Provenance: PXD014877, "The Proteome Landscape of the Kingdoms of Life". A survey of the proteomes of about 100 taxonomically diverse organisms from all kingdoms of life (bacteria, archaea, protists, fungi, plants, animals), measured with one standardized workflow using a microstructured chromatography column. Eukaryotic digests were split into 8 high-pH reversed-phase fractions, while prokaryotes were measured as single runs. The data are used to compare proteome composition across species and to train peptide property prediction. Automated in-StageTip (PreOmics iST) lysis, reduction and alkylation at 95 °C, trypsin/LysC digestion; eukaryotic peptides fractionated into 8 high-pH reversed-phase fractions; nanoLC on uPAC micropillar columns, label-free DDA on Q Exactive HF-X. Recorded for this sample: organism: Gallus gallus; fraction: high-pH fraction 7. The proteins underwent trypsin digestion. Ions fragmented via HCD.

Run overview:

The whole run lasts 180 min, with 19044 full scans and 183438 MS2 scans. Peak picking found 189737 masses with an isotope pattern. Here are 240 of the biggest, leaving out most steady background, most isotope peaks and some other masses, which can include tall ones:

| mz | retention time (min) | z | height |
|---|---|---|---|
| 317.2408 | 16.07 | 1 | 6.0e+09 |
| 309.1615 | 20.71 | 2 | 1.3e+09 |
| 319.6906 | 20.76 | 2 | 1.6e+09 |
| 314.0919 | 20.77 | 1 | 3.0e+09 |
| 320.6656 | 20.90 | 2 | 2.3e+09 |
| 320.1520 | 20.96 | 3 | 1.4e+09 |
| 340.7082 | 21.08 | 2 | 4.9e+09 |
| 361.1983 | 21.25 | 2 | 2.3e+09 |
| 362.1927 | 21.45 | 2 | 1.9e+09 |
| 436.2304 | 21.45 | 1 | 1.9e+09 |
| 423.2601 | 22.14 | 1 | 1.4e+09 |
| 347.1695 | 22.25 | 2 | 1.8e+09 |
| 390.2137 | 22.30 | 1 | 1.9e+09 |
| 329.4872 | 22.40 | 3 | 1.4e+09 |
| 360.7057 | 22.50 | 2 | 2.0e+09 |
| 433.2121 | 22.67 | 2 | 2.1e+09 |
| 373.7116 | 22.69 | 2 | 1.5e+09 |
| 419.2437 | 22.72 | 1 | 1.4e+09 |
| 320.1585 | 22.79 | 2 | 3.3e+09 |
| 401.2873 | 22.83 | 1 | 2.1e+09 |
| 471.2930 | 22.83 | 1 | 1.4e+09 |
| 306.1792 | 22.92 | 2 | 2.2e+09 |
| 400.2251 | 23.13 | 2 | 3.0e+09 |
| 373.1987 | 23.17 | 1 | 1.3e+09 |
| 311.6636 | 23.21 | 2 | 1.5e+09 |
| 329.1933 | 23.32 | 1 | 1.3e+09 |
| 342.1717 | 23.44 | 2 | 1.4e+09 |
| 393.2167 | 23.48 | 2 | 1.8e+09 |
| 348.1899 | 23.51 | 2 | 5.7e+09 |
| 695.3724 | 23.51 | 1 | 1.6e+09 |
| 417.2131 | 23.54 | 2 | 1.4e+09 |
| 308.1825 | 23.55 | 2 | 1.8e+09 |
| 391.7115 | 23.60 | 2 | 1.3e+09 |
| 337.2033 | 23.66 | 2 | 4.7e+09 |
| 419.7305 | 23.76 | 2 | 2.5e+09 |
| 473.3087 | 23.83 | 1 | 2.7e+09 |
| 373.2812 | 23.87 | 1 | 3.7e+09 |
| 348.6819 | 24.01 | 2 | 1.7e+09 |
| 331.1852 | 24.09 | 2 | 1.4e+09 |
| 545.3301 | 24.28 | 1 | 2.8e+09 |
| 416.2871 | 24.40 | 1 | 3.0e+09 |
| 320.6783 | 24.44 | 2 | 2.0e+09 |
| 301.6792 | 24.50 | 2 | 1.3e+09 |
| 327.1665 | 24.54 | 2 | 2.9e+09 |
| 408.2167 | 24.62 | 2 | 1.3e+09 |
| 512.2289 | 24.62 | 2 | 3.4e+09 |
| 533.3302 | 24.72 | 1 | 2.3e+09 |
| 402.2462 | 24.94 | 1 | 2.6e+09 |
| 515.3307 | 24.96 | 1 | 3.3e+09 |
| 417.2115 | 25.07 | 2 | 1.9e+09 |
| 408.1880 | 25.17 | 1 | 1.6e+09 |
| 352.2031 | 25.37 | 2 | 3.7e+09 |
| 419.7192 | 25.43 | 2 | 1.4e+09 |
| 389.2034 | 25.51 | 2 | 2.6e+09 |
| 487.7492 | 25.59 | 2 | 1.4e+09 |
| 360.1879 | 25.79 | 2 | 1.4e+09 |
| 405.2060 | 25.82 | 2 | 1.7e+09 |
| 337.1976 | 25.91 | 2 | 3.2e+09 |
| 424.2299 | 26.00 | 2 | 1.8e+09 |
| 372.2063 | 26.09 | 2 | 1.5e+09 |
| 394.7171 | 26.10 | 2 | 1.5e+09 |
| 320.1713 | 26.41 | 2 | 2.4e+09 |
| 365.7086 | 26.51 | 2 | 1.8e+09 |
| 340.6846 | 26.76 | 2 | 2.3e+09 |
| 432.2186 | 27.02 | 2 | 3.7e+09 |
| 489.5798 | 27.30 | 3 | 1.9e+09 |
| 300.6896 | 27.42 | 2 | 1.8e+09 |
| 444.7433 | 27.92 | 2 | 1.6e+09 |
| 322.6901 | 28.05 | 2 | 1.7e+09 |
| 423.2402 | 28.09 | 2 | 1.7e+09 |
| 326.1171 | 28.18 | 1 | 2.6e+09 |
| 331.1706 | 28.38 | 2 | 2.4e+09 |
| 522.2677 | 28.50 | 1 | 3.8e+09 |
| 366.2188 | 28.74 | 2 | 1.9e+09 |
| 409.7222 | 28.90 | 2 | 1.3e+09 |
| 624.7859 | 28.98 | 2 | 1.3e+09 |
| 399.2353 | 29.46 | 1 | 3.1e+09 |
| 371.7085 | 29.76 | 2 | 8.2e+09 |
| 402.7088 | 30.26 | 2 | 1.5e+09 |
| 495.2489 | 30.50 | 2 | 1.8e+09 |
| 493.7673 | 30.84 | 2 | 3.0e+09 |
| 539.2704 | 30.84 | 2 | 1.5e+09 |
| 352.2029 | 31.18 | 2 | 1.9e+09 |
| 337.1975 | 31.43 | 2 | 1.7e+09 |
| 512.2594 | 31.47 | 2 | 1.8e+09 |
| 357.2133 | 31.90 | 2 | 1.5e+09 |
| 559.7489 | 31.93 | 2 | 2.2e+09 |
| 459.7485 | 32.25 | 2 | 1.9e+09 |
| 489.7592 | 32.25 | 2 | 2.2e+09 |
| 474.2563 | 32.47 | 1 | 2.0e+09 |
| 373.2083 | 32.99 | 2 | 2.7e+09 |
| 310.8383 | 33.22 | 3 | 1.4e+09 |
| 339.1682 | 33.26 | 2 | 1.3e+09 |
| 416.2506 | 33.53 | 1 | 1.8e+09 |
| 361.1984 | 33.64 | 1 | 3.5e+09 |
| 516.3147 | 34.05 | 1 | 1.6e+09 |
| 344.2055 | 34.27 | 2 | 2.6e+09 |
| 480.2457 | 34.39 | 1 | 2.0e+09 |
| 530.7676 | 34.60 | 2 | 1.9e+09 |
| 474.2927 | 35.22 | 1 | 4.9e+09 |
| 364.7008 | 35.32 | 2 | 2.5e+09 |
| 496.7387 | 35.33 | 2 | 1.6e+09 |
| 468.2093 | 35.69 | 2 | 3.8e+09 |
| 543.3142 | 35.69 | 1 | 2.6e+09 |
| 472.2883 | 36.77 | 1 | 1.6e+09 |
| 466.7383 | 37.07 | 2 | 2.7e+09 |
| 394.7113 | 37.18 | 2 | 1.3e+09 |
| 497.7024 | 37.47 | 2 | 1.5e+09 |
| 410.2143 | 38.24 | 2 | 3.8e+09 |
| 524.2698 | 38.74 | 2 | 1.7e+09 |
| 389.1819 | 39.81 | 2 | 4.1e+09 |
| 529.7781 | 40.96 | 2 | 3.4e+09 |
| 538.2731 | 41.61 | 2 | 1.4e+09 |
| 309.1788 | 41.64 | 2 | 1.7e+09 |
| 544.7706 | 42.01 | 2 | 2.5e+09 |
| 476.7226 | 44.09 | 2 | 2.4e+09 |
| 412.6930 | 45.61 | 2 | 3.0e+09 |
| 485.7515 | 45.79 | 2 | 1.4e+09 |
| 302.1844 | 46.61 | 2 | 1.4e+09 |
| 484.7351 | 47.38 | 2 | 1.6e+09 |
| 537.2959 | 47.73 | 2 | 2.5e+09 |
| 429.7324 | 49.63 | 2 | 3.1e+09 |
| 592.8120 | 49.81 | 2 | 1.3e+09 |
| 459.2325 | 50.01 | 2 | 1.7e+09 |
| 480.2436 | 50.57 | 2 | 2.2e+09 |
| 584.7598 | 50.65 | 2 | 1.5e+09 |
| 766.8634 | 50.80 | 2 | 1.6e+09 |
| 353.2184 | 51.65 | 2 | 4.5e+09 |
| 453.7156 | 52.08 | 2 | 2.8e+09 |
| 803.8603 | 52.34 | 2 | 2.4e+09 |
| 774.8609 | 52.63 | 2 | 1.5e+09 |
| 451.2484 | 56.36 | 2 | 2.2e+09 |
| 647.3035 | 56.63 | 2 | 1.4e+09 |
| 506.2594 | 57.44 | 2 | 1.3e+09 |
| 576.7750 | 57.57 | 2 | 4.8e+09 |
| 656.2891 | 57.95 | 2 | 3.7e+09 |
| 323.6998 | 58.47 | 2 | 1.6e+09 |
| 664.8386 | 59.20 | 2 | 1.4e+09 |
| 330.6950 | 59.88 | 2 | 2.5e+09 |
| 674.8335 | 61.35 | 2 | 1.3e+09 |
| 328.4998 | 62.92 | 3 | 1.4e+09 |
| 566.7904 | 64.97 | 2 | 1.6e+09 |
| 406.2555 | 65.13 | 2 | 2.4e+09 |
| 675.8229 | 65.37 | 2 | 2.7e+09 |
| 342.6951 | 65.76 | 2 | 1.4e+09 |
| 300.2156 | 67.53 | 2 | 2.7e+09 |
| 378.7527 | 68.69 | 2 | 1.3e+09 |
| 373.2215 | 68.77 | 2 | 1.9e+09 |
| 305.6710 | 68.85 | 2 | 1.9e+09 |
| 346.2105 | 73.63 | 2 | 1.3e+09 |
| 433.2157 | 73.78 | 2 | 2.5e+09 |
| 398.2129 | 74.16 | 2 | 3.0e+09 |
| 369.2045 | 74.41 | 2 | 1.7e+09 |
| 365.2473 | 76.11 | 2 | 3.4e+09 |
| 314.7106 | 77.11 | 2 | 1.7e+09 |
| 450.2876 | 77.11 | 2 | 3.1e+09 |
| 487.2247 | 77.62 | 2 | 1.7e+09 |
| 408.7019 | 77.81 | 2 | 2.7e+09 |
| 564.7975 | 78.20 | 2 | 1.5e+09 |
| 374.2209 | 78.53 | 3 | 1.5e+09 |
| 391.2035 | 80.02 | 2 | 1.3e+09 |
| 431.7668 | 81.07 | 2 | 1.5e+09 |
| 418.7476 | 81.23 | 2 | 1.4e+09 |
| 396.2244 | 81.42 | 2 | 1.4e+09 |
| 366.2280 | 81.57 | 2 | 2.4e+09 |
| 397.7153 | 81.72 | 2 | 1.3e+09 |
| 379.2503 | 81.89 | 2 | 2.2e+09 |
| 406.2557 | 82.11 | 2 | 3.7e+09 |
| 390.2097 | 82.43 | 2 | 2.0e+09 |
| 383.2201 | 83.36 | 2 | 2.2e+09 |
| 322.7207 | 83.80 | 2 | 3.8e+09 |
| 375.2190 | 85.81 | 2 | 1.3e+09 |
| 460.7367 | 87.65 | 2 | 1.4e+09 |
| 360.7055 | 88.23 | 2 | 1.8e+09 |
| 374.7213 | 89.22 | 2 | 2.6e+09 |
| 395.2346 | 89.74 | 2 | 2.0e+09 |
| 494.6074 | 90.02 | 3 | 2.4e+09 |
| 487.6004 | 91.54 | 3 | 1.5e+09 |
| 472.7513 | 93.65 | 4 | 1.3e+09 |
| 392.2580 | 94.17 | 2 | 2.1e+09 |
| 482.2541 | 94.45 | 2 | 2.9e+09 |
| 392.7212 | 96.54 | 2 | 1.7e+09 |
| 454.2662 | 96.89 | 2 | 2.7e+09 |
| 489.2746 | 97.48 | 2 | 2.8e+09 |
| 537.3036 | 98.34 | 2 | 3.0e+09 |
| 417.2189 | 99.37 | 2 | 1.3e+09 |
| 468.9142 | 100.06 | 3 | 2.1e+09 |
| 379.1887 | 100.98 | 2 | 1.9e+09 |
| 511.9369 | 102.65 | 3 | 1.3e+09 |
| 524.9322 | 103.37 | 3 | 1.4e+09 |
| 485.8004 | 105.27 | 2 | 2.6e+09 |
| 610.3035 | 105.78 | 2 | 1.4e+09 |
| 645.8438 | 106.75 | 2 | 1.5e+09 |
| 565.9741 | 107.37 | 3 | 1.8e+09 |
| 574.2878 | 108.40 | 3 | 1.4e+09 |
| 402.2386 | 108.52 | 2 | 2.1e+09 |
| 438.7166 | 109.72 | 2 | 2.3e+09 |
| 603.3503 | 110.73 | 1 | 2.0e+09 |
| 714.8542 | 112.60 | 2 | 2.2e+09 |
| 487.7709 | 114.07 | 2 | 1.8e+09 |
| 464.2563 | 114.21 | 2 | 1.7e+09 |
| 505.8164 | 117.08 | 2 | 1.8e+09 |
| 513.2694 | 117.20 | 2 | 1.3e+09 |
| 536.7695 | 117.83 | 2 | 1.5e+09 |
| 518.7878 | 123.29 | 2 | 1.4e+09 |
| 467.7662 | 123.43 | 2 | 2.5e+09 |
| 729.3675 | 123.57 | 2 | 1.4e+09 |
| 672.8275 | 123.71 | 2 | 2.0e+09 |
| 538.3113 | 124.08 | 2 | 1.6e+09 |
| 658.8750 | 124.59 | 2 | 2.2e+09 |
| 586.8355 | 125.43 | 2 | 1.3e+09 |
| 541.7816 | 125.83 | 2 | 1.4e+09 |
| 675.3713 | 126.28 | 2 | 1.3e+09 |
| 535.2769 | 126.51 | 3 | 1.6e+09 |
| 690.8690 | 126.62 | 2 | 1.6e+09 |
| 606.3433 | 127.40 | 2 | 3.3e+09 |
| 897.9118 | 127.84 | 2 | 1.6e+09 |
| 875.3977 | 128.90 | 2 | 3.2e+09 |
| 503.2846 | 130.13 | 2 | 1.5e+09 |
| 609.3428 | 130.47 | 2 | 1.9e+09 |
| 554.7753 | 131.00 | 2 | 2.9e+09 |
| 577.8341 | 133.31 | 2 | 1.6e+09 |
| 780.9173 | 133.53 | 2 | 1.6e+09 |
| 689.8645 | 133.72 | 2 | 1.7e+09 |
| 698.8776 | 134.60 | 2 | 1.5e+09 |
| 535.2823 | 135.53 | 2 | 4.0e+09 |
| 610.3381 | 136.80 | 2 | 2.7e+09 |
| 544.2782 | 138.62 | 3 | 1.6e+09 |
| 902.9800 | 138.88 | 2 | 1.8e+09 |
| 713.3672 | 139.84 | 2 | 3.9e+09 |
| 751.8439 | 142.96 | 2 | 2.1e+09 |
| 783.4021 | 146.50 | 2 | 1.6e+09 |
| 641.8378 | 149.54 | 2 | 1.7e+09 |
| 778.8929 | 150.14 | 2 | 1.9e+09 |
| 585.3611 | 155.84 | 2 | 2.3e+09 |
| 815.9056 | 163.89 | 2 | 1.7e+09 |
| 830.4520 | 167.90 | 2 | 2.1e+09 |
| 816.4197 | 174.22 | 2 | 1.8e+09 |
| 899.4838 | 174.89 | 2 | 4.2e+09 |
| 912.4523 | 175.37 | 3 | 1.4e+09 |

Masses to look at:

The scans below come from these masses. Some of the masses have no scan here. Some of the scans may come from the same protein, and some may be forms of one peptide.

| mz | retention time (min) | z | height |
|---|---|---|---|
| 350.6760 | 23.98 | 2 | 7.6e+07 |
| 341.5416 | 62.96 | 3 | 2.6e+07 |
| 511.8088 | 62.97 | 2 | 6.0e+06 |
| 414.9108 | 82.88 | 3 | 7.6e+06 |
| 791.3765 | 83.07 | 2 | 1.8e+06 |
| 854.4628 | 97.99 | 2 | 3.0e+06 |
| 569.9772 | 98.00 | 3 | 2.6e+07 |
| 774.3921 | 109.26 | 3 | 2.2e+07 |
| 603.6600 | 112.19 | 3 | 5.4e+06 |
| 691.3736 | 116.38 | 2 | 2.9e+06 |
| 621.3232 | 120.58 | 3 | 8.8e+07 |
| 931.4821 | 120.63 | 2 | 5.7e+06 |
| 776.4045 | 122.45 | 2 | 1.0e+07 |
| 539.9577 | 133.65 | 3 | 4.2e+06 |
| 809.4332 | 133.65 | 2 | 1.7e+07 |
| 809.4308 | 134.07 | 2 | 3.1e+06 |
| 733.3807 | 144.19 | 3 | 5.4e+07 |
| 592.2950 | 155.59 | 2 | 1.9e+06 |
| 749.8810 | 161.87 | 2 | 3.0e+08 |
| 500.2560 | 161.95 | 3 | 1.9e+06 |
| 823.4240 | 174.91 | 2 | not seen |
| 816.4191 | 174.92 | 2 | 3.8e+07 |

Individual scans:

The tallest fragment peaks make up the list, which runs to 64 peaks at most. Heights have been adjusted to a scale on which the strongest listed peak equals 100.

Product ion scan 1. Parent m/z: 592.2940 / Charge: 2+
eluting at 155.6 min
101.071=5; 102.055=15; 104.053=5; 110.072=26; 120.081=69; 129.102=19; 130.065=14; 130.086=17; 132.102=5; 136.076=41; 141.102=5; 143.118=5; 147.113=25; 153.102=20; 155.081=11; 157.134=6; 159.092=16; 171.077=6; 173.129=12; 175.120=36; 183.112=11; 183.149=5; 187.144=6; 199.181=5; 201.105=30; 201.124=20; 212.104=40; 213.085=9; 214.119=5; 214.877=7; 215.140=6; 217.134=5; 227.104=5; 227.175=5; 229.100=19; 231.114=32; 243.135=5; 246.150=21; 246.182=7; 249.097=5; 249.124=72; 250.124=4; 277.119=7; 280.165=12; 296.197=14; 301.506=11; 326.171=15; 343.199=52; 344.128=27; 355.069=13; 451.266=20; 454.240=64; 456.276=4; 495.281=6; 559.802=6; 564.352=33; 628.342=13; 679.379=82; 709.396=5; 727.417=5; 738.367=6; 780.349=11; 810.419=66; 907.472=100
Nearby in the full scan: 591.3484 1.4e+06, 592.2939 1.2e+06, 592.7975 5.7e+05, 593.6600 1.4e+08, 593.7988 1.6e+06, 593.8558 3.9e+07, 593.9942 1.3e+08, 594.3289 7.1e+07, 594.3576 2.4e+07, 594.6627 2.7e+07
Labelled peaks: 175.120 (y1+ +R), 451.266 (y3+ +YI), 564.352 (y4+ +L), 679.379 (y5+ +D), 810.419 (y6+ +M), 907.472 (y7+ +P), 454.240 (y7++), 277.119 (b2+ +EF), 102.055 (a1+), 249.124 (a2+), 201.105 (int. PM-CO), 229.100 (int. PM), 344.128 (int. PMD), 104.053 (immonium M), 120.081 (immonium F), 136.076 (immonium Y)
Best candidate: EFPMDLYIR
Posterior probability: 50%
Lower-ranked matches: EFPMDLYLR 50%
I/L variants: identical fragment masses.

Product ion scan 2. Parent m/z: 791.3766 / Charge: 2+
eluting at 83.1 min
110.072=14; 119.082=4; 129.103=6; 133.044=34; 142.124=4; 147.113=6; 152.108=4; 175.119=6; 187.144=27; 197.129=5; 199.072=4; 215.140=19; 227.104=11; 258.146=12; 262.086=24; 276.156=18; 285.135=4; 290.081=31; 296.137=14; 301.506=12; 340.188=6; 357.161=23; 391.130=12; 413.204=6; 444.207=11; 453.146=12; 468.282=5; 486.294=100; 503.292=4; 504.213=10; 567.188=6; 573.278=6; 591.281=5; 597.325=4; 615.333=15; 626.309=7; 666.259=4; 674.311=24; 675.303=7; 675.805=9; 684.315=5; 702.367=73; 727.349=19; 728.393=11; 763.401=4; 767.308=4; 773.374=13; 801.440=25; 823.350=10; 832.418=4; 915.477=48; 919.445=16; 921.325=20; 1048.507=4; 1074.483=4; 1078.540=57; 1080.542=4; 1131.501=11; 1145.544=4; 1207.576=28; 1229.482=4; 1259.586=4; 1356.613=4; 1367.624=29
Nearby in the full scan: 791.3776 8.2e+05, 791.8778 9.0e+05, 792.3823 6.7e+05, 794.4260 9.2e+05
Labelled peaks: 147.113 (y1+ +K), 276.156 (y2+ +E), 486.294 (y4+ +PI), 615.333 (y5+ +E), 702.367 (y6+ +S), 801.440 (y7+ +V), 915.477 (y8+ +N), 1078.540 (y9+ +Y), 1207.576 (y10+ +E), 1367.624 (y11+ +C(+57.02)), 684.315 (y11++), 215.140 (b2+ +LT), 504.213 (b4+ +C(+57.02)E), 129.103 (y1-H2O+), 258.146 (y2-H2O+), 468.282 (y4-H2O+), 597.325 (y5-H2O+), 675.303 (y11-H2O++), 675.805 (y11-NH3++), 197.129 (b2-H2O+), 357.161 (b3-H2O+), 187.144 (a2+), 227.104 (int. EP), 262.086 (int. TC(+57.02)), 290.081 (int. C(+57.02)E), 340.188 (int. EPI), 391.130 (int. TC(+57.02)E), 413.204 (int. VSEP), 453.146 (int. C(+57.02)EY), 567.188 (int. C(+57.02)EYN), 133.044 (immonium C(cam))
Best candidate: LTC(+57.02)EYNVSEPIEK
Posterior probability: 99%
Lower-ranked matches: none

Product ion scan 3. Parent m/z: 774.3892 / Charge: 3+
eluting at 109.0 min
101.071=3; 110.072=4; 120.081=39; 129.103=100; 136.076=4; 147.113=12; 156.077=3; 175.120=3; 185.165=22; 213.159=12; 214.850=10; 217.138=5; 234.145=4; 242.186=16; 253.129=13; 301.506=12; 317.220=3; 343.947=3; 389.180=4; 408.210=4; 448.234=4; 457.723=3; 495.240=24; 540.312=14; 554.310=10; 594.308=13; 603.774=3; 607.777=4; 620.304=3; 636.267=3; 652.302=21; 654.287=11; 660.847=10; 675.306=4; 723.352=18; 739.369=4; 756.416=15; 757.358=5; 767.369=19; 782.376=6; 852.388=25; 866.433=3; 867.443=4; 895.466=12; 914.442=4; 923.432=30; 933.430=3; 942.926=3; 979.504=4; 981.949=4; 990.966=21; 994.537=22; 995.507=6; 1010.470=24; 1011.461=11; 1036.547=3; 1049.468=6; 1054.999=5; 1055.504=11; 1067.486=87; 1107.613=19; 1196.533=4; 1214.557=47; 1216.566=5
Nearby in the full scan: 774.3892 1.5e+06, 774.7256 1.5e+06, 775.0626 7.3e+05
Labelled peaks: 147.113 (y1+ +K), 234.145 (y2+ +S), 408.210 (y4+ +SS), 495.240 (y5+ +S), 594.308 (y6+ +V), 723.352 (y7+ +E), 852.388 (y8+ +E), 923.432 (y9+ +A), 1010.470 (y10+ +S), 1067.486 (y11+ +G), 1214.557 (y12+ +F), 607.777 (y12++), 990.966 (y21++), 1054.999 (y22++ +K), 213.159 (b2+ +VL), 994.537 (b11+), 1107.613 (b12+ +L), 554.310 (b12++), 129.103 (y1-H2O+), 1049.468 (y11-H2O+), 1196.533 (y12-H2O+), 933.430 (y20-H2O++), 981.949 (y21-H2O++), 185.165 (a2+), 242.186 (int. LK), 120.081 (immonium F), 1055.504 (y22++ 13C)
Best candidate: VLKPPGGGSSNLFGSAEEVSSSSK
Posterior probability: 99%
Lower-ranked matches: none

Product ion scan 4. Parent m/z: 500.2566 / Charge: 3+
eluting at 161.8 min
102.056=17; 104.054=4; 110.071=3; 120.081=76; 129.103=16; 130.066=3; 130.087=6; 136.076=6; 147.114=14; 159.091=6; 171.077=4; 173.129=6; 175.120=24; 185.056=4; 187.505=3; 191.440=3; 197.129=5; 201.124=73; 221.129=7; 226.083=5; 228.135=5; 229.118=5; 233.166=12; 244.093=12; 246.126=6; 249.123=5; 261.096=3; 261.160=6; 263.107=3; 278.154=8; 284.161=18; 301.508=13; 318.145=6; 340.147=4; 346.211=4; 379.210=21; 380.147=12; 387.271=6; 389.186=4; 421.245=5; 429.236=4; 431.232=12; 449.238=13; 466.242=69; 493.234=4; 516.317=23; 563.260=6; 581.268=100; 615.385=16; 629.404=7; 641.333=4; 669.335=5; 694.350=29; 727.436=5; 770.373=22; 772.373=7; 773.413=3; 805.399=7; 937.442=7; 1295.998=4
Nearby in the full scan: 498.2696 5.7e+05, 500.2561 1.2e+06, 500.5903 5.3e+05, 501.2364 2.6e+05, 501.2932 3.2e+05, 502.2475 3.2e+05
Labelled peaks: 175.120 (y1+ +R), 379.210 (y3+ +GF), 466.242 (y4+ +S), 581.268 (y5+ +D), 694.350 (y6+ +L), 937.442 (y8+ +NE), 201.124 (b2+ +IS), 449.238 (b4+ +TF), 805.399 (b7+ +INE), 563.260 (y5-H2O+), 284.161 (b3-H2O+), 431.232 (b4-H2O+), 173.129 (a2+), 421.245 (a4+), 221.129 (int. TF-CO), 226.083 (int. NE-H2O), 228.135 (int. IN), 229.118 (int. LD), 233.166 (int. FI-CO), 244.093 (int. NE), 249.123 (int. TF), 261.160 (int. FI), 102.056 (immonium E), 120.081 (immonium F)
Best candidate: ISTFINELDSGFR
Posterior probability: 99%
Lower-ranked matches: none

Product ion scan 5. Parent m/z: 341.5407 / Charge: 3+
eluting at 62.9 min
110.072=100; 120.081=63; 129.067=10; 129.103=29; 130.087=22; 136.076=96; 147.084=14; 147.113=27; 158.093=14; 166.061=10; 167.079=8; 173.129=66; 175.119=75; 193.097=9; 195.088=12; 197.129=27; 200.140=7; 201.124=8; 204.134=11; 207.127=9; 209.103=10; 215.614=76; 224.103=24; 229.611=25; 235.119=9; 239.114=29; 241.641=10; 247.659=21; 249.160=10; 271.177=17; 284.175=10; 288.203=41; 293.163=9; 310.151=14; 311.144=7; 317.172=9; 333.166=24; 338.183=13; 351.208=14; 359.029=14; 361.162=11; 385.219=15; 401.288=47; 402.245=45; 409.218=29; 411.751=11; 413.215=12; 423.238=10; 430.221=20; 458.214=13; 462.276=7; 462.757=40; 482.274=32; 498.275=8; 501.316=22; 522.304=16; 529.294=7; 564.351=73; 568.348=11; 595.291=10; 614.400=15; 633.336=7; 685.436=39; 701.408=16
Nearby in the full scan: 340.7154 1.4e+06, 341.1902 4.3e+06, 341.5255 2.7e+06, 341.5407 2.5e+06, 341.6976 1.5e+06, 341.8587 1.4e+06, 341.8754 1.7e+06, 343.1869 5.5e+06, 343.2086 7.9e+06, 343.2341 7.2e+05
Labelled peaks: 175.119 (y1+ +R), 288.203 (y2+ +I), 402.245 (y3+ +N), 501.316 (y4+ +V), 614.400 (y5+ +L), 685.436 (y6+ +A), 411.751 (y7++ +H), 462.276 (y8++ +T), 201.124 (b2+ +VT), 338.183 (b3+ +H), 409.218 (b4+ +A), 522.304 (b5+ +L), 158.093 (y1-NH3+), 271.177 (y2-NH3+), 385.219 (y3-NH3+), 173.129 (a2+), 310.151 (int. THA), 423.238 (int. THAL), 110.072 (immonium H)
Best candidate: VTHALVNIR
Posterior probability: 99%
Lower-ranked matches: none

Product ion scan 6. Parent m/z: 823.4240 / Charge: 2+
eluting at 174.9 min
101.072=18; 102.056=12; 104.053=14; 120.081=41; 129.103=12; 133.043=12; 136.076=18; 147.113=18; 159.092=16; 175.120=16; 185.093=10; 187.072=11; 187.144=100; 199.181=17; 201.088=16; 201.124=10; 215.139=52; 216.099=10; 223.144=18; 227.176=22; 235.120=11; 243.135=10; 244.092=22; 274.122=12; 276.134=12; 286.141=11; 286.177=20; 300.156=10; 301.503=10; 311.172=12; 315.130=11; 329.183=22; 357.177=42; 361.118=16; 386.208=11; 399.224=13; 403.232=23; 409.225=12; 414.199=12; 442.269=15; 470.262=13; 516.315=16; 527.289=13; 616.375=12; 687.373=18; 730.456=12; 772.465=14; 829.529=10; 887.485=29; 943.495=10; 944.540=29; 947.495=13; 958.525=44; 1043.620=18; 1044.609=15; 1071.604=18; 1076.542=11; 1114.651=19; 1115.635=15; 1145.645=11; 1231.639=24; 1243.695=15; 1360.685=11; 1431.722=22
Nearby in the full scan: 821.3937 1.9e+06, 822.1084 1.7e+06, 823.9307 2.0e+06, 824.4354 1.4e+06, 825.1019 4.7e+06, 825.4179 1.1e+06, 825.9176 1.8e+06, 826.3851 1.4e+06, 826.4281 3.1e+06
Labelled peaks: 147.113 (y1+ +K), 403.232 (y4+ +NAA), 516.315 (y5+ +I), 772.465 (y7+ +E(+14.02)L), 887.485 (y8+ +D), 958.525 (y9+ +A), 1071.604 (y10+ +L), 1231.639 (y11+ +C(+57.02)), 1360.685 (y12+ +E), 1431.722 (y13+ +A), 215.139 (b2+ +TI), 286.177 (b3+ +A), 129.103 (y1-H2O+), 201.124 (y2-NH3+), 386.208 (y4-NH3+), 187.144 (a2+), 300.156 (int. LAD), 361.118 (int. AEC(+57.02)), 102.056 (immonium E), 133.043 (immonium C(cam))
Best candidate: TIAEC(+57.02)LADE(+14.02)LINAAK
Posterior probability: 80%
Lower-ranked matches: TIAEC(+57.02)LAD(+14.02)ELINAAK 5%
The fragments leave the site open.

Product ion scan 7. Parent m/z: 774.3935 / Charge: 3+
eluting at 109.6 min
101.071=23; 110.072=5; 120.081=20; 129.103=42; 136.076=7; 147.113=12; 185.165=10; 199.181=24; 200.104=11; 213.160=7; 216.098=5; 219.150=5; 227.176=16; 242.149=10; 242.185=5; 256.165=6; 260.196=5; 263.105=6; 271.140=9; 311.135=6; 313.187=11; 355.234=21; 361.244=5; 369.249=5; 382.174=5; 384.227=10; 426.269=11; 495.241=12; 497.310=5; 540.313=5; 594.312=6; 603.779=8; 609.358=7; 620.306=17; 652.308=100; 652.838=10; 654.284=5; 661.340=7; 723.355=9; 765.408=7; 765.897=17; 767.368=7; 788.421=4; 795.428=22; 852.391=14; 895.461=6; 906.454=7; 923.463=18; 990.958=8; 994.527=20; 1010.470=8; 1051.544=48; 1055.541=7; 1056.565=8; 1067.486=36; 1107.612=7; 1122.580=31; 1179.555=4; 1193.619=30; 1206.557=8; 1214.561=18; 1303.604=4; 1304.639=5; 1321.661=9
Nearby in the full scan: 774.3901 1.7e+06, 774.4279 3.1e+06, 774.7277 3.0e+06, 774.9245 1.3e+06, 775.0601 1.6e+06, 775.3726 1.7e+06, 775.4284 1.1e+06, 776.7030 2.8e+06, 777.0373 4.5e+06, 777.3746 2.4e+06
The same precursor as scan 3. Shared peaks include that scan's y5+, y6+, y7+, y8+, y10+, y11+, y12+ and y21++.
Labelled peaks: 147.113 (y1+ +K), 495.241 (y5+), 594.312 (y6+ +V), 723.355 (y7+ +E), 852.391 (y8+ +E), 1010.470 (y10+ +SA), 1067.486 (y11+ +G), 1214.561 (y12+ +F), 990.958 (y21++), 213.160 (b2+ +VL), 994.527 (b11+), 1107.612 (b12+ +L), 129.103 (y1-H2O+), 185.165 (a2+), 216.098 (int. GSA), 120.081 (immonium F)
Best candidate: VLKPPGGGSSNLFGSAEEVSSSSK
Posterior probability: 90%
Lower-ranked matches: none

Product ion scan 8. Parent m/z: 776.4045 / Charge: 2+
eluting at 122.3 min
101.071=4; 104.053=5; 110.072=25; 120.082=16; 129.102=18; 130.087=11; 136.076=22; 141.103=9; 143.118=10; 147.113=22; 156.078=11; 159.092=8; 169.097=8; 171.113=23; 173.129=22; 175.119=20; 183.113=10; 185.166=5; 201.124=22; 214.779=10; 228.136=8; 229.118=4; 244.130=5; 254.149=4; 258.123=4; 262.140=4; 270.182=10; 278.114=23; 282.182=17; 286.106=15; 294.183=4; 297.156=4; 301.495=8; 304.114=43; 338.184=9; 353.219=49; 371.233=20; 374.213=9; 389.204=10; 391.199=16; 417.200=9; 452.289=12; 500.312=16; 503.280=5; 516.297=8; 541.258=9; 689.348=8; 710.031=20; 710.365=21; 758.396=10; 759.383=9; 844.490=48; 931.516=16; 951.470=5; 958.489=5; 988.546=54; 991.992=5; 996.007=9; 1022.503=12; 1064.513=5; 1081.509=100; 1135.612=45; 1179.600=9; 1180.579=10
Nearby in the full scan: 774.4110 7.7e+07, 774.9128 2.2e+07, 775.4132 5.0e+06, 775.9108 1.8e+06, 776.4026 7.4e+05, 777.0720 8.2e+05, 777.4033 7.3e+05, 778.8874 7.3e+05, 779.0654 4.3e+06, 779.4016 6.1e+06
Labelled peaks: 175.119 (y1+ +R), 844.490 (y8+), 931.516 (y9+ +S), 988.546 (y10+ +G), 1135.612 (y11+ +F), 304.114 (b3+ +TSD), 417.200 (b4+ +I), 286.106 (b3-H2O+), 389.204 (a4+), 120.082 (immonium F)
Best candidate: TSDIFGSPVSTSVVR
Posterior probability: 90%
Lower-ranked matches: none

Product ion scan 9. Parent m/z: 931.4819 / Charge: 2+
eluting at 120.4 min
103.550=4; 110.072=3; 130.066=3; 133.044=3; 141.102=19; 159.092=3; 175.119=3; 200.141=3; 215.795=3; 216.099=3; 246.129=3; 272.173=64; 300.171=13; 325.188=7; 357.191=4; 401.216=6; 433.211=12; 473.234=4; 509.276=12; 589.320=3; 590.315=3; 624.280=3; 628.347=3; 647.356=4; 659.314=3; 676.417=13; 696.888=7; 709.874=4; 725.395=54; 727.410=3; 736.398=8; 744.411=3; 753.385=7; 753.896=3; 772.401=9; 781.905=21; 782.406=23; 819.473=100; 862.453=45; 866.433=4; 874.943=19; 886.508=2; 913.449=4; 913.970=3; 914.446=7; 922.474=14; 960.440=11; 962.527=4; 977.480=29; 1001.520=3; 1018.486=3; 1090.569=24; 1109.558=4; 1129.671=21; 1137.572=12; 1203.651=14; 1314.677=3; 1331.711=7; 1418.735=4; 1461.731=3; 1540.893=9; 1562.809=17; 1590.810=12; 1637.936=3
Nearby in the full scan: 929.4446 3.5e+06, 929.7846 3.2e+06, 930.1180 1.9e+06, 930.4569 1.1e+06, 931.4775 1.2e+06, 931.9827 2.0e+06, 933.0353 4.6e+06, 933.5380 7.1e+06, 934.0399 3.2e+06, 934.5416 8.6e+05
Labelled peaks: 175.119 (y1+ +R), 272.173 (y2+ +P), 401.216 (y3+ +E), 628.347 (y5+ +NL), 725.395 (y6+ +P), 862.453 (y7+ +H), 977.480 (y8+ +D), 1090.569 (y9+ +I), 1203.651 (y10+ +L), 1331.711 (y11+ +Q), 1418.735 (y12+ +S), 709.874 (y12++), 753.385 (y13++ +S), 1562.809 (y14+ +G), 781.905 (y14++), 874.943 (y15++ +W), 300.171 (b2+ +IW), 357.191 (b3+ +G), 659.314 (b6+ +SSQ), 772.401 (b7+ +L), 1137.572 (b10+ +IDH), 1461.731 (b13+ +PNL), 1590.810 (b14+ +E), 960.440 (y8-NH3+), 1314.677 (y11-NH3+), 866.433 (y15-NH3++), 744.411 (a7+), 922.474 (precursor-H2O++), 216.099 (int. SQ), 325.188 (int. PNL), 110.072 (immonium H), 159.092 (immonium W), 782.406 (y14++ 13C)
Best candidate: IWGSSQLIDHPNLEPR
Posterior probability: 99%
Lower-ranked matches: none

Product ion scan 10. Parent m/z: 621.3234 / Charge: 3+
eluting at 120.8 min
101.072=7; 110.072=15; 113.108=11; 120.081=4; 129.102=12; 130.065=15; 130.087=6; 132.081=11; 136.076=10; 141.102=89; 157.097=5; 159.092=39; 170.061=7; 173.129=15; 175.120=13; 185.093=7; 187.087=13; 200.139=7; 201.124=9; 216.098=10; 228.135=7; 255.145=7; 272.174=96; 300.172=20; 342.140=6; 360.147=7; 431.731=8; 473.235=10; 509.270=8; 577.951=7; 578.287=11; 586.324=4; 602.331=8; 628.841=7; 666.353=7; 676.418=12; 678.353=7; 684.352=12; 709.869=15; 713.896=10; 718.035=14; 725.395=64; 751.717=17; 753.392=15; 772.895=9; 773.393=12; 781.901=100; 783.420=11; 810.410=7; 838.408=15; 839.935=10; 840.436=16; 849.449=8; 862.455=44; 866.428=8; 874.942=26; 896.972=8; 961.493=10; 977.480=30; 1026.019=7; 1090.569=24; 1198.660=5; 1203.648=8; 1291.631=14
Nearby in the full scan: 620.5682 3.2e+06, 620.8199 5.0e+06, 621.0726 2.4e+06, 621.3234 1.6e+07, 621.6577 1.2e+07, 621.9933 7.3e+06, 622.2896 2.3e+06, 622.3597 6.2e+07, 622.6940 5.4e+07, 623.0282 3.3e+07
The same neutral mass as scan 9, in a different charge state and at about the same time. Shared peaks include that scan's y7+, y8+, y9+, y10+, y12++, y13++, y14++ and y15++.
Labelled peaks: 175.120 (y1+ +R), 272.174 (y2+ +P), 725.395 (y6+), 862.455 (y7+ +H), 431.731 (y7++), 977.480 (y8+ +D), 1090.569 (y9+ +I), 1203.648 (y10+ +L), 602.331 (y10++), 666.353 (y11++ +Q), 709.869 (y12++ +S), 753.392 (y13++ +S), 781.901 (y14++ +G), 874.942 (y15++ +W), 300.172 (b2+ +IW), 255.145 (y2-NH3+), 772.895 (y14-H2O++), 773.393 (y14-NH3++), 866.428 (y15-NH3++), 200.139 (int. NL-CO), 216.098 (int. SQ), 228.135 (int. NL), 101.072 (immonium Q), 110.072 (immonium H), 159.092 (immonium W)
Best candidate: IWGSSQLIDHPNLEPR
Posterior probability: 99%
Lower-ranked matches: none

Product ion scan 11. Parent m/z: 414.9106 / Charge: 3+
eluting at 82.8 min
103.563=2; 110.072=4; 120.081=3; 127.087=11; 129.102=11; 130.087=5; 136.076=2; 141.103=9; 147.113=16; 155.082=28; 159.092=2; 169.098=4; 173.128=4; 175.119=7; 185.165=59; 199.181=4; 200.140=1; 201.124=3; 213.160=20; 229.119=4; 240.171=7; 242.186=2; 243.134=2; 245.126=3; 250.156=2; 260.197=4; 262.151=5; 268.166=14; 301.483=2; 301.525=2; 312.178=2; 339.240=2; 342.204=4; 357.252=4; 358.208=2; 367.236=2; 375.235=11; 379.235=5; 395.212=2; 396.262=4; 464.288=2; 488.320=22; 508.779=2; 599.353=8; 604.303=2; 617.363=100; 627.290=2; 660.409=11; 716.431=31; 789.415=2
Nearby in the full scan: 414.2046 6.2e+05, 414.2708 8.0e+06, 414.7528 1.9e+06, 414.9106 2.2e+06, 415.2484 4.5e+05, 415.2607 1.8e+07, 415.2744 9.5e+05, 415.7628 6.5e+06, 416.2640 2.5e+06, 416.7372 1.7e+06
Labelled peaks: 175.119 (y1+ +R), 375.235 (y3+ +SL), 604.303 (y5+ +ND), 789.415 (y6+ +K(+57.02)), 395.212 (y6++), 508.779 (y8++ +NL), 358.208 (y3-NH3+), 199.181 (a2+)
Best candidate: LLNLK(+57.02)NDSLR
Posterior probability: 40%
Lower-ranked matches: none

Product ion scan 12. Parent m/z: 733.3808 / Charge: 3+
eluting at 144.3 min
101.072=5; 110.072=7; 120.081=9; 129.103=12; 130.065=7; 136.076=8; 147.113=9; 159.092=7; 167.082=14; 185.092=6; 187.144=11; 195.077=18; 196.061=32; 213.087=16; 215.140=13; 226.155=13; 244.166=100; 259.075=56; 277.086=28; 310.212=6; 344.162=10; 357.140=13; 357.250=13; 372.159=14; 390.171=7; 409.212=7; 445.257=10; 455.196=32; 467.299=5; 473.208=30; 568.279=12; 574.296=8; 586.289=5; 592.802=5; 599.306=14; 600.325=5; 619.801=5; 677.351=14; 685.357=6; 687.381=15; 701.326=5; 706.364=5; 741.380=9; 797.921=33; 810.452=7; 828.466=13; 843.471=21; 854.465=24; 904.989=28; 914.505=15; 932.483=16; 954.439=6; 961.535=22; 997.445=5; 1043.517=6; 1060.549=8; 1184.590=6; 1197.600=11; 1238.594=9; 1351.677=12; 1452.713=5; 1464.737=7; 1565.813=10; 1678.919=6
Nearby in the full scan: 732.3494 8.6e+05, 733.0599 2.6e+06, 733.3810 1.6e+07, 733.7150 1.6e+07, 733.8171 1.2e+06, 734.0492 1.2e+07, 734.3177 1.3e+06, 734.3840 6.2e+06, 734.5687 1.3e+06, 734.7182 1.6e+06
Labelled peaks: 147.113 (y1+ +K), 244.166 (y2+ +P), 357.250 (y3+ +I), 932.483 (y9+), 1060.549 (y10+ +Q), 1197.600 (y11+ +H), 599.306 (y11++), 677.351 (y13++ +GV), 741.380 (y14++ +Q), 797.921 (y15++ +L), 854.465 (y16++ +L), 904.989 (y17++ +T), 961.535 (y18++ +L), 277.086 (b2+ +EM(+15.99)), 390.171 (b3+ +L), 129.103 (y1-H2O+), 226.155 (y2-H2O+), 1043.517 (y10-NH3+), 1464.737 (y14-NH3+), 213.087 (b2-CH4SO+), 259.075 (b2-H2O+), 372.159 (b3-H2O+), 473.208 (b4-H2O+), 586.289 (b5-H2O+), 187.144 (int. LT-CO), 215.140 (int. LT), 101.072 (immonium Q), 110.072 (immonium H), 120.081 (immonium F)
Best candidate: EM(+15.99)LTLLQGVHQGAGFQDIPK
Posterior probability: 99%
Lower-ranked matches: none

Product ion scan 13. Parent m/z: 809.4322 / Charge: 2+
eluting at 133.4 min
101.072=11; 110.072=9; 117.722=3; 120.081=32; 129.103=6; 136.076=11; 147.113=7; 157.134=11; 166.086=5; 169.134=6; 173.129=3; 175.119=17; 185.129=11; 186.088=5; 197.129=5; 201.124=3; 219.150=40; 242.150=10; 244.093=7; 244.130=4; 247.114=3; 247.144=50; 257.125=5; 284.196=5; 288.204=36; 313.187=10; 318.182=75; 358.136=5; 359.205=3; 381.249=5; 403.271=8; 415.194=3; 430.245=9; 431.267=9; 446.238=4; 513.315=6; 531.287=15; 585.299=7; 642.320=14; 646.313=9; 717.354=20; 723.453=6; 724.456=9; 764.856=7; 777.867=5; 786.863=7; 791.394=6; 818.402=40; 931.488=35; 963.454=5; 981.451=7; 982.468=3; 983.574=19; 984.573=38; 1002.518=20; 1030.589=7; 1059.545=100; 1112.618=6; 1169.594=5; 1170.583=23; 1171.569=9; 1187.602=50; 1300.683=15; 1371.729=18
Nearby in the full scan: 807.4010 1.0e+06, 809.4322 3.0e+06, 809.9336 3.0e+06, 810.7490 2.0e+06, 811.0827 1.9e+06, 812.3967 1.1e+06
Labelled peaks: 175.119 (y1+ +R), 288.204 (y2+ +I), 531.287 (y4+ +QD), 646.313 (y5+ +D), 717.354 (y6+ +A), 818.402 (y7+ +T), 931.488 (y8+ +L), 1002.518 (y9+ +A), 1059.545 (y10+ +G), 1187.602 (y11+ +Q), 1300.683 (y12+ +L), 1371.729 (y13+ +A), 247.144 (b2+ +FV), 318.182 (b3+ +A), 431.267 (b4+ +L), 1169.594 (y11-H2O+), 1170.583 (y11-NH3+), 585.299 (y11-H2O++), 219.150 (a2+), 403.271 (a4+), 157.134 (int. AL-CO), 185.129 (int. AL), 186.088 (int. QG), 242.150 (int. LQ), 244.093 (int. DQ), 257.125 (int. QGA), 284.196 (int. VAL), 313.187 (int. ALQ), 101.072 (immonium Q), 120.081 (immonium F)
Best candidate: FVALQGALTADQDIR
Posterior probability: 99%
Lower-ranked matches: none

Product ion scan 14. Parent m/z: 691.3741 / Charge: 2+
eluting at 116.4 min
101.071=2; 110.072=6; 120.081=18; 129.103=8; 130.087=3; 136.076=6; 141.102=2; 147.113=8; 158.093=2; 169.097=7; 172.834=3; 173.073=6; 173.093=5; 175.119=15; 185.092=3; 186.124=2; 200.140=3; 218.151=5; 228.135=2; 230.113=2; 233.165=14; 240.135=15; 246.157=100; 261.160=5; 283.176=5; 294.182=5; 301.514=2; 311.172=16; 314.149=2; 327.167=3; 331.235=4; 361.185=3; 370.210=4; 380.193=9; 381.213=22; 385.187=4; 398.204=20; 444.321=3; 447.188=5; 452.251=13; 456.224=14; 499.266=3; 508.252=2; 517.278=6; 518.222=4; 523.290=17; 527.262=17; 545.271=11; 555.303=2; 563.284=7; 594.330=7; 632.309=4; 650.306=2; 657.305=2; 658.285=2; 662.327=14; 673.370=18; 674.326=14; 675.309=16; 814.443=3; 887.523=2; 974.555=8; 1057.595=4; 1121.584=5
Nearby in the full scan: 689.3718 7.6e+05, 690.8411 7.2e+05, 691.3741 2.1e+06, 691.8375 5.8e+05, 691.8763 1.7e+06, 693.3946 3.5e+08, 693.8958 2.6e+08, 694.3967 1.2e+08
Labelled peaks: 147.113 (y1+ +K), 218.151 (y2+ +A), 331.235 (y3+ +L), 444.321 (y4+ +L), 887.523 (y8+), 974.555 (y9+ +S), 1121.584 (y10+ +M(+15.99)), 261.160 (b2+ +FL), 129.103 (y1-H2O+), 130.087 (y1-NH3+), 200.140 (y2-H2O+), 1057.595 (y10-CH4SO+), 545.271 (b5-CH4SO+), 233.165 (a2+), 120.081 (immonium F)
Best candidate: FLM(+15.99)SNETVLLAK
Posterior probability: 99%
Lower-ranked matches: none

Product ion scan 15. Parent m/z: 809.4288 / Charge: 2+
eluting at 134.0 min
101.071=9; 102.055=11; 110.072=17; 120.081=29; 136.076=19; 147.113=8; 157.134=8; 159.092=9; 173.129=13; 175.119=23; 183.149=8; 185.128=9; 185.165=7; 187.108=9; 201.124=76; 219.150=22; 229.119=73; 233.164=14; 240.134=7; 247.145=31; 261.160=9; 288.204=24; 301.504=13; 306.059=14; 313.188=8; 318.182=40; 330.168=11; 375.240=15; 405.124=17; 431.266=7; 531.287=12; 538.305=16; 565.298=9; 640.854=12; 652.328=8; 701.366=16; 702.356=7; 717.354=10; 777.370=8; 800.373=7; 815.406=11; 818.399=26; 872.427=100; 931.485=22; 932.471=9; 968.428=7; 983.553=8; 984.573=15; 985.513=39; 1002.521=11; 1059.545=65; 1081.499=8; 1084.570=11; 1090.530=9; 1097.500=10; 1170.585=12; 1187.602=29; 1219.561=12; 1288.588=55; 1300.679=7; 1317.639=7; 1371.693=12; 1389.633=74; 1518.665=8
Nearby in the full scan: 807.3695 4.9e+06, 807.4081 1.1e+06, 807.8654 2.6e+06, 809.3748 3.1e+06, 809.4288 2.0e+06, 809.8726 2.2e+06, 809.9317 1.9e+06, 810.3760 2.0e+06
Same precursor as scan 13. Recurring here: that scan's y4+, y6+, y7+, y8+, y9+, y10+, y11+ and y12+.
Labelled peaks: 175.119 (y1+ +R), 288.204 (y2+ +I), 531.287 (y4+ +QD), 717.354 (y6+ +AD), 818.399 (y7+ +T), 931.485 (y8+ +L), 1002.521 (y9+ +A), 1059.545 (y10+ +G), 1187.602 (y11+ +Q), 1300.679 (y12+ +L), 247.145 (b2+ +FV), 318.182 (b3+ +A), 431.266 (b4+ +L), 1170.585 (y11-NH3+), 219.150 (a2+), 313.188 (int. ALQ), 101.071 (immonium Q), 120.081 (immonium F)
Best candidate: FVALQGALTADQDIR
Posterior probability: 90%
Lower-ranked matches: none

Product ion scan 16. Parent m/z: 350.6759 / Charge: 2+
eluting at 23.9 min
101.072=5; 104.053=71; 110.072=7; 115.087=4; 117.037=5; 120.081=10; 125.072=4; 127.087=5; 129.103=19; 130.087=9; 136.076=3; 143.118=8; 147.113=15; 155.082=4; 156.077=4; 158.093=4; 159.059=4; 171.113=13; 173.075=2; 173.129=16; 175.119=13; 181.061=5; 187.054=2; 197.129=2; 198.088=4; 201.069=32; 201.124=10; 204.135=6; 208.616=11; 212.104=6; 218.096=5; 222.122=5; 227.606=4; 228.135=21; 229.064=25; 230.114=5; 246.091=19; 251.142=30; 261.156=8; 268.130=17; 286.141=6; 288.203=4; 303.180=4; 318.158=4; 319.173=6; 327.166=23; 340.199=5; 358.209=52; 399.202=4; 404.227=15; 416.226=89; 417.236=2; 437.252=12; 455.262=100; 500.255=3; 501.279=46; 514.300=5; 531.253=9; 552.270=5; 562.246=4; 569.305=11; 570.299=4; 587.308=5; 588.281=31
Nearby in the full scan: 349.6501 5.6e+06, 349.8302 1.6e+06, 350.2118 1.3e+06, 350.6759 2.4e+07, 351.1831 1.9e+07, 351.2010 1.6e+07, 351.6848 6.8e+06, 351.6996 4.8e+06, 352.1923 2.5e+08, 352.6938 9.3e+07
Labelled peaks: 147.113 (y1+ +K), 204.135 (y2+ +G), 261.156 (y3+ +G), 358.209 (y4+ +P), 455.262 (y5+ +P), 228.135 (y5++), 569.305 (y6+ +N), 246.091 (b2+ +MN), 129.103 (y1-H2O+), 130.087 (y1-NH3+), 340.199 (y4-H2O+), 229.064 (b2-NH3+), 218.096 (a2+), 212.104 (int. PGG), 104.053 (immonium M)
Best candidate: MNPPGGK
Posterior probability: 99%
Lower-ranked matches: none

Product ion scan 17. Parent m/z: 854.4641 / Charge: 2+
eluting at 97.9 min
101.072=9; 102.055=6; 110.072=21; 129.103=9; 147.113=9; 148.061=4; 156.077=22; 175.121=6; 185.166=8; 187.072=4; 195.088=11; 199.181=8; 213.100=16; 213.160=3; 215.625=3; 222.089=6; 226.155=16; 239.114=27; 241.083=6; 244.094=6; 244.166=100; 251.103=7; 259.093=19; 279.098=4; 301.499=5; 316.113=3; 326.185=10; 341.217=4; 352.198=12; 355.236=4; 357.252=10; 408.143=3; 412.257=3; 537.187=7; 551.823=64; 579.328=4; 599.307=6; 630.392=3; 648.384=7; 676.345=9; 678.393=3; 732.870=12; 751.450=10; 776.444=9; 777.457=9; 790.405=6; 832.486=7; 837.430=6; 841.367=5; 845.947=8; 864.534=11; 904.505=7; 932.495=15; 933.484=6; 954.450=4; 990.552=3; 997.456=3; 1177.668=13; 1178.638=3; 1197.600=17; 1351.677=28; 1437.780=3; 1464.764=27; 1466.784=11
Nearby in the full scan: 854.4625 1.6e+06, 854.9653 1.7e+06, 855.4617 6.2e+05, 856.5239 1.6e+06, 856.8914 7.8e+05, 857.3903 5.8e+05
Against scan 12, this peptide measures about 490.21 Da lighter. Shared peaks include that scan's y1+, y2+, y3+, y9+, y11+ and y11++.
Labelled peaks: 147.113 (y1+ +K), 244.166 (y2+ +P), 357.252 (y3+ +I), 932.495 (y9+), 1197.600 (y11+ +HQ), 599.307 (y11++), 355.236 (b3+ +LLQ), 412.257 (b4+ +G), 648.384 (b6+ +VH), 776.444 (b7+ +Q), 904.505 (b9+ +GA), 1351.677 (b13+), 676.345 (b13++), 1464.764 (b14+ +I), 129.103 (y1-H2O+), 226.155 (y2-H2O+), 199.181 (a2+), 845.947 (precursor-NH3++), 244.094 (int. QD), 101.072 (immonium Q), 110.072 (immonium H)
Best candidate: LLQGVHQGAGFQDIPK
Posterior probability: 99%
Lower-ranked matches: none

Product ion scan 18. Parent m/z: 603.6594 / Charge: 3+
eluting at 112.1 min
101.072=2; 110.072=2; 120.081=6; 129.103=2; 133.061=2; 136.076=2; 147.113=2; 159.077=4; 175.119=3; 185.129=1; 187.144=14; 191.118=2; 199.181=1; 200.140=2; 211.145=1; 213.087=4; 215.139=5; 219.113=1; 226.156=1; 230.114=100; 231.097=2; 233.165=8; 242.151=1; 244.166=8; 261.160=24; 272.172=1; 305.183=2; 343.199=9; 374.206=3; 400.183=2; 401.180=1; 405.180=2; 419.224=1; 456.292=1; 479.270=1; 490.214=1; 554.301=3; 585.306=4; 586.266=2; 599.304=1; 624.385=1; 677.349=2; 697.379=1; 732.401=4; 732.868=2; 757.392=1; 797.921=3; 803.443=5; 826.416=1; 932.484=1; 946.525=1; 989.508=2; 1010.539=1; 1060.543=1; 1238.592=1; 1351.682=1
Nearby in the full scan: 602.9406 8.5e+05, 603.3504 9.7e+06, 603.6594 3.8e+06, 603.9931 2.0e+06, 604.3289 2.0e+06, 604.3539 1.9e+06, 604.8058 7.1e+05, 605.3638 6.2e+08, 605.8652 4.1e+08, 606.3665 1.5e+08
Against scan 17, the neutral mass is about 101.04 Da heavier. The peaks in common include that scan's y1+, y2+, y9+ and y11++.
Labelled peaks: 147.113 (y1+ +K), 244.166 (y2+ +P), 374.206 (y6++), 932.484 (y9+ +GAG), 1060.543 (y10+ +Q), 599.304 (y11++ +H), 677.349 (y13++ +GV), 797.921 (y15++ +LQ), 215.139 (b2+ +TL), 129.103 (y1-H2O+), 226.156 (y2-H2O+), 732.868 (y14-NH3++), 732.401 (b7-NH3+), 187.144 (a2+), 101.072 (immonium Q), 110.072 (immonium H), 120.081 (immonium F)
Best candidate: TLLQGVHQGAGFQDIPK
Posterior probability: 98%
Lower-ranked matches: none

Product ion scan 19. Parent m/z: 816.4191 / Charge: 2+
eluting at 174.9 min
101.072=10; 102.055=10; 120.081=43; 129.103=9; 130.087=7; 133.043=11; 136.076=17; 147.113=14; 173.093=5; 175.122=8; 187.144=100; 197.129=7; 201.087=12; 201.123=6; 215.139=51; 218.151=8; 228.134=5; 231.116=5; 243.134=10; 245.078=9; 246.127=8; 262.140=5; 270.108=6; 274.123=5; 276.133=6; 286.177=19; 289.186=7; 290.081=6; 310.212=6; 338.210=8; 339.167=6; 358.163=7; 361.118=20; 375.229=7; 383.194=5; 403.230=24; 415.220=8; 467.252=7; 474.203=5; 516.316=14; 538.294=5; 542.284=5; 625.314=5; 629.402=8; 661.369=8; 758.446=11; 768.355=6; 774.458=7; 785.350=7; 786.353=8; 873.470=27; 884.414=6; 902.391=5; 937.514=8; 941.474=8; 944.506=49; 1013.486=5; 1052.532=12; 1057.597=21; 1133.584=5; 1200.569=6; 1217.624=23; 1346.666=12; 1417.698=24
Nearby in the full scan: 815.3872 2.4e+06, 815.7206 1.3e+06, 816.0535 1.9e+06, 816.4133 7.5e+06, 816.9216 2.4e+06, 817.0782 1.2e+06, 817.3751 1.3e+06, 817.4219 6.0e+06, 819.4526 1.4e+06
Labelled peaks: 147.113 (y1+ +K), 218.151 (y2+ +A), 289.186 (y3+ +A), 403.230 (y4+ +N), 516.316 (y5+ +I), 629.402 (y6+ +L), 758.446 (y7+ +E), 873.470 (y8+ +D), 944.506 (y9+ +A), 1057.597 (y10+ +L), 1217.624 (y11+ +C(+57.02)), 1346.666 (y12+ +E), 1417.698 (y13+ +A), 215.139 (b2+ +TI), 286.177 (b3+ +A), 415.220 (b4+ +E), 129.103 (y1-H2O+), 130.087 (y1-NH3+), 201.123 (y2-NH3+), 197.129 (b2-H2O+), 187.144 (a2+), 173.093 (int. AE-CO), 201.087 (int. AE), 228.134 (int. IN), 243.134 (int. EL), 245.078 (int. DE), 246.127 (int. C(+57.02)L-CO), 274.123 (int. C(+57.02)L), 290.081 (int. EC(+57.02)), 358.163 (int. DEL), 361.118 (int. AEC(+57.02)), 474.203 (int. IAEC(+57.02)), 102.055 (immonium E), 133.043 (immonium C(cam))
Best candidate: TIAEC(+57.02)LADELINAAK
Posterior probability: 99%
Lower-ranked matches: none

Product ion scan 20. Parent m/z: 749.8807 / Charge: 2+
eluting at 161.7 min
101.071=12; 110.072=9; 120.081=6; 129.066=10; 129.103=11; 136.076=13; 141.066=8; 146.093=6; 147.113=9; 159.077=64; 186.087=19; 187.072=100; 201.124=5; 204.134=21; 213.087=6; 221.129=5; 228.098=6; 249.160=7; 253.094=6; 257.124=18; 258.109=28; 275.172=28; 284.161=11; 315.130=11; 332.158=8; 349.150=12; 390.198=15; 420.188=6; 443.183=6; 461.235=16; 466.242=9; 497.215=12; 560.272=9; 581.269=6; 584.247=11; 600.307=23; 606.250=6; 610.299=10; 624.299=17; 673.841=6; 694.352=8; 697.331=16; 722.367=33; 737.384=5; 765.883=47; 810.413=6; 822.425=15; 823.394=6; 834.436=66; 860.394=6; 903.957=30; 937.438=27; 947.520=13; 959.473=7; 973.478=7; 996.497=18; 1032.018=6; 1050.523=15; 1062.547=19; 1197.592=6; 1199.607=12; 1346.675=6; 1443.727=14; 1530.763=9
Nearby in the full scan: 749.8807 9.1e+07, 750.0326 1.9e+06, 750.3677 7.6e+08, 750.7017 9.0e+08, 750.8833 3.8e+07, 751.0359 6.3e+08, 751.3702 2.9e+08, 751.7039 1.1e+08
Same neutral mass as scan 4, at another charge and at about the same time. Recurring here: that scan's b2+, y4+, y5+, y6+ and y8+.
Labelled peaks: 466.242 (y4+), 581.269 (y5+ +D), 694.352 (y6+ +L), 823.394 (y7+ +E), 937.438 (y8+ +N), 1050.523 (y9+ +I), 1197.592 (y10+ +F), 201.124 (b2+ +IS), 284.161 (b3-H2O+), 120.081 (immonium F)
Best candidate: ISTFINELDSGFR
Posterior probability: 90%
Lower-ranked matches: none

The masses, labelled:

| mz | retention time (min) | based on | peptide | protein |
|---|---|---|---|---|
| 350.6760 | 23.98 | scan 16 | MNPPGGK | Jupiter microtubule associated homolog 2 (A0A8V0Z3F8) |
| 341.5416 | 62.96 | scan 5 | VTHALVNIR | ARMH3 |
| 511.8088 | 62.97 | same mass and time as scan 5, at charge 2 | VTHALVNIR | ARMH3 |
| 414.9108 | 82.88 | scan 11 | LLNLK(+57.02)NDSLR (only a guess) | TSN, if the peptide is right |
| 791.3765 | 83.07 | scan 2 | LTC(+57.02)EYNVSEPIEK | PTPA |
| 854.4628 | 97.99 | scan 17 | LLQGVHQGAGFQDIPK | TSN |
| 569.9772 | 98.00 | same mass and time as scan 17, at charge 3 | LLQGVHQGAGFQDIPK | TSN |
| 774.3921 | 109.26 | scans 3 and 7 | VLKPPGGGSSNLFGSAEEVSSSSK | Jupiter microtubule associated homolog 2 (A0A8V0Z3F8) |
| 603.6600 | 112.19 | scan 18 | TLLQGVHQGAGFQDIPK | TSN |
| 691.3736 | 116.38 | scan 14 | FLM(+15.99)SNETVLLAK | ARMH3 |
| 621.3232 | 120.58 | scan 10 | IWGSSQLIDHPNLEPR | PTPA |
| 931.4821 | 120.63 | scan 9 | IWGSSQLIDHPNLEPR | PTPA |
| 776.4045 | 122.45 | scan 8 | TSDIFGSPVSTSVVR | Jupiter microtubule associated homolog 2 (A0A8V0Z3F8) |
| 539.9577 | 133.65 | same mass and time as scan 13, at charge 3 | FVALQGALTADQDIR | TSN |
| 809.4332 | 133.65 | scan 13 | FVALQGALTADQDIR | TSN |
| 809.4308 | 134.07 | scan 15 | FVALQGALTADQDIR | TSN |
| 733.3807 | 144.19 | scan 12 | EM(+15.99)LTLLQGVHQGAGFQDIPK | TSN |
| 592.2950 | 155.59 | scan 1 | EFPMDLYIR (I or L uncertain) | ARMH3 |
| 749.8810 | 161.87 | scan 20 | ISTFINELDSGFR | TSN |
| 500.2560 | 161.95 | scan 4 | ISTFINELDSGFR | TSN |
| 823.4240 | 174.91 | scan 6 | TIAEC(+57.02)LADE(+14.02)LINAAK (site uncertain) | RPS5 (or a close relative) |
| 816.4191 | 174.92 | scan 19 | TIAEC(+57.02)LADELINAAK | RPS5 (or a close relative) |

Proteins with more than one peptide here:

- Scans 1, 5 and 14: 3 peptides of Armadillo-like helical domain-containing protein 3 (ARMH3, Q5T2E6, Homo sapiens). These scans cover residues 462-470, 506-517 and 586-594 of its 689 residues.
- Scans 2, 9 and 10: 2 peptides of Serine/threonine-protein phosphatase 2A activator (PTPA, A0A8V1ALG1). These scans cover residues 98-110 and 255-270 of its 356 residues.
- Scans 3, 7, 8 and 16: 3 peptides of Jupiter microtubule associated homolog 2 (A0A8V0Z3F8). These scans cover residues 48-71 and 116-137 of its 220 residues.
- Scans 4, 12, 13, 15, 17, 18 and 20: 5 peptides of Translin (TSN, A0A8V0ZEW0). These scans cover residues 7-21, 37-56 and 170-182 of its 229 residues. Scan 11 may belong here too.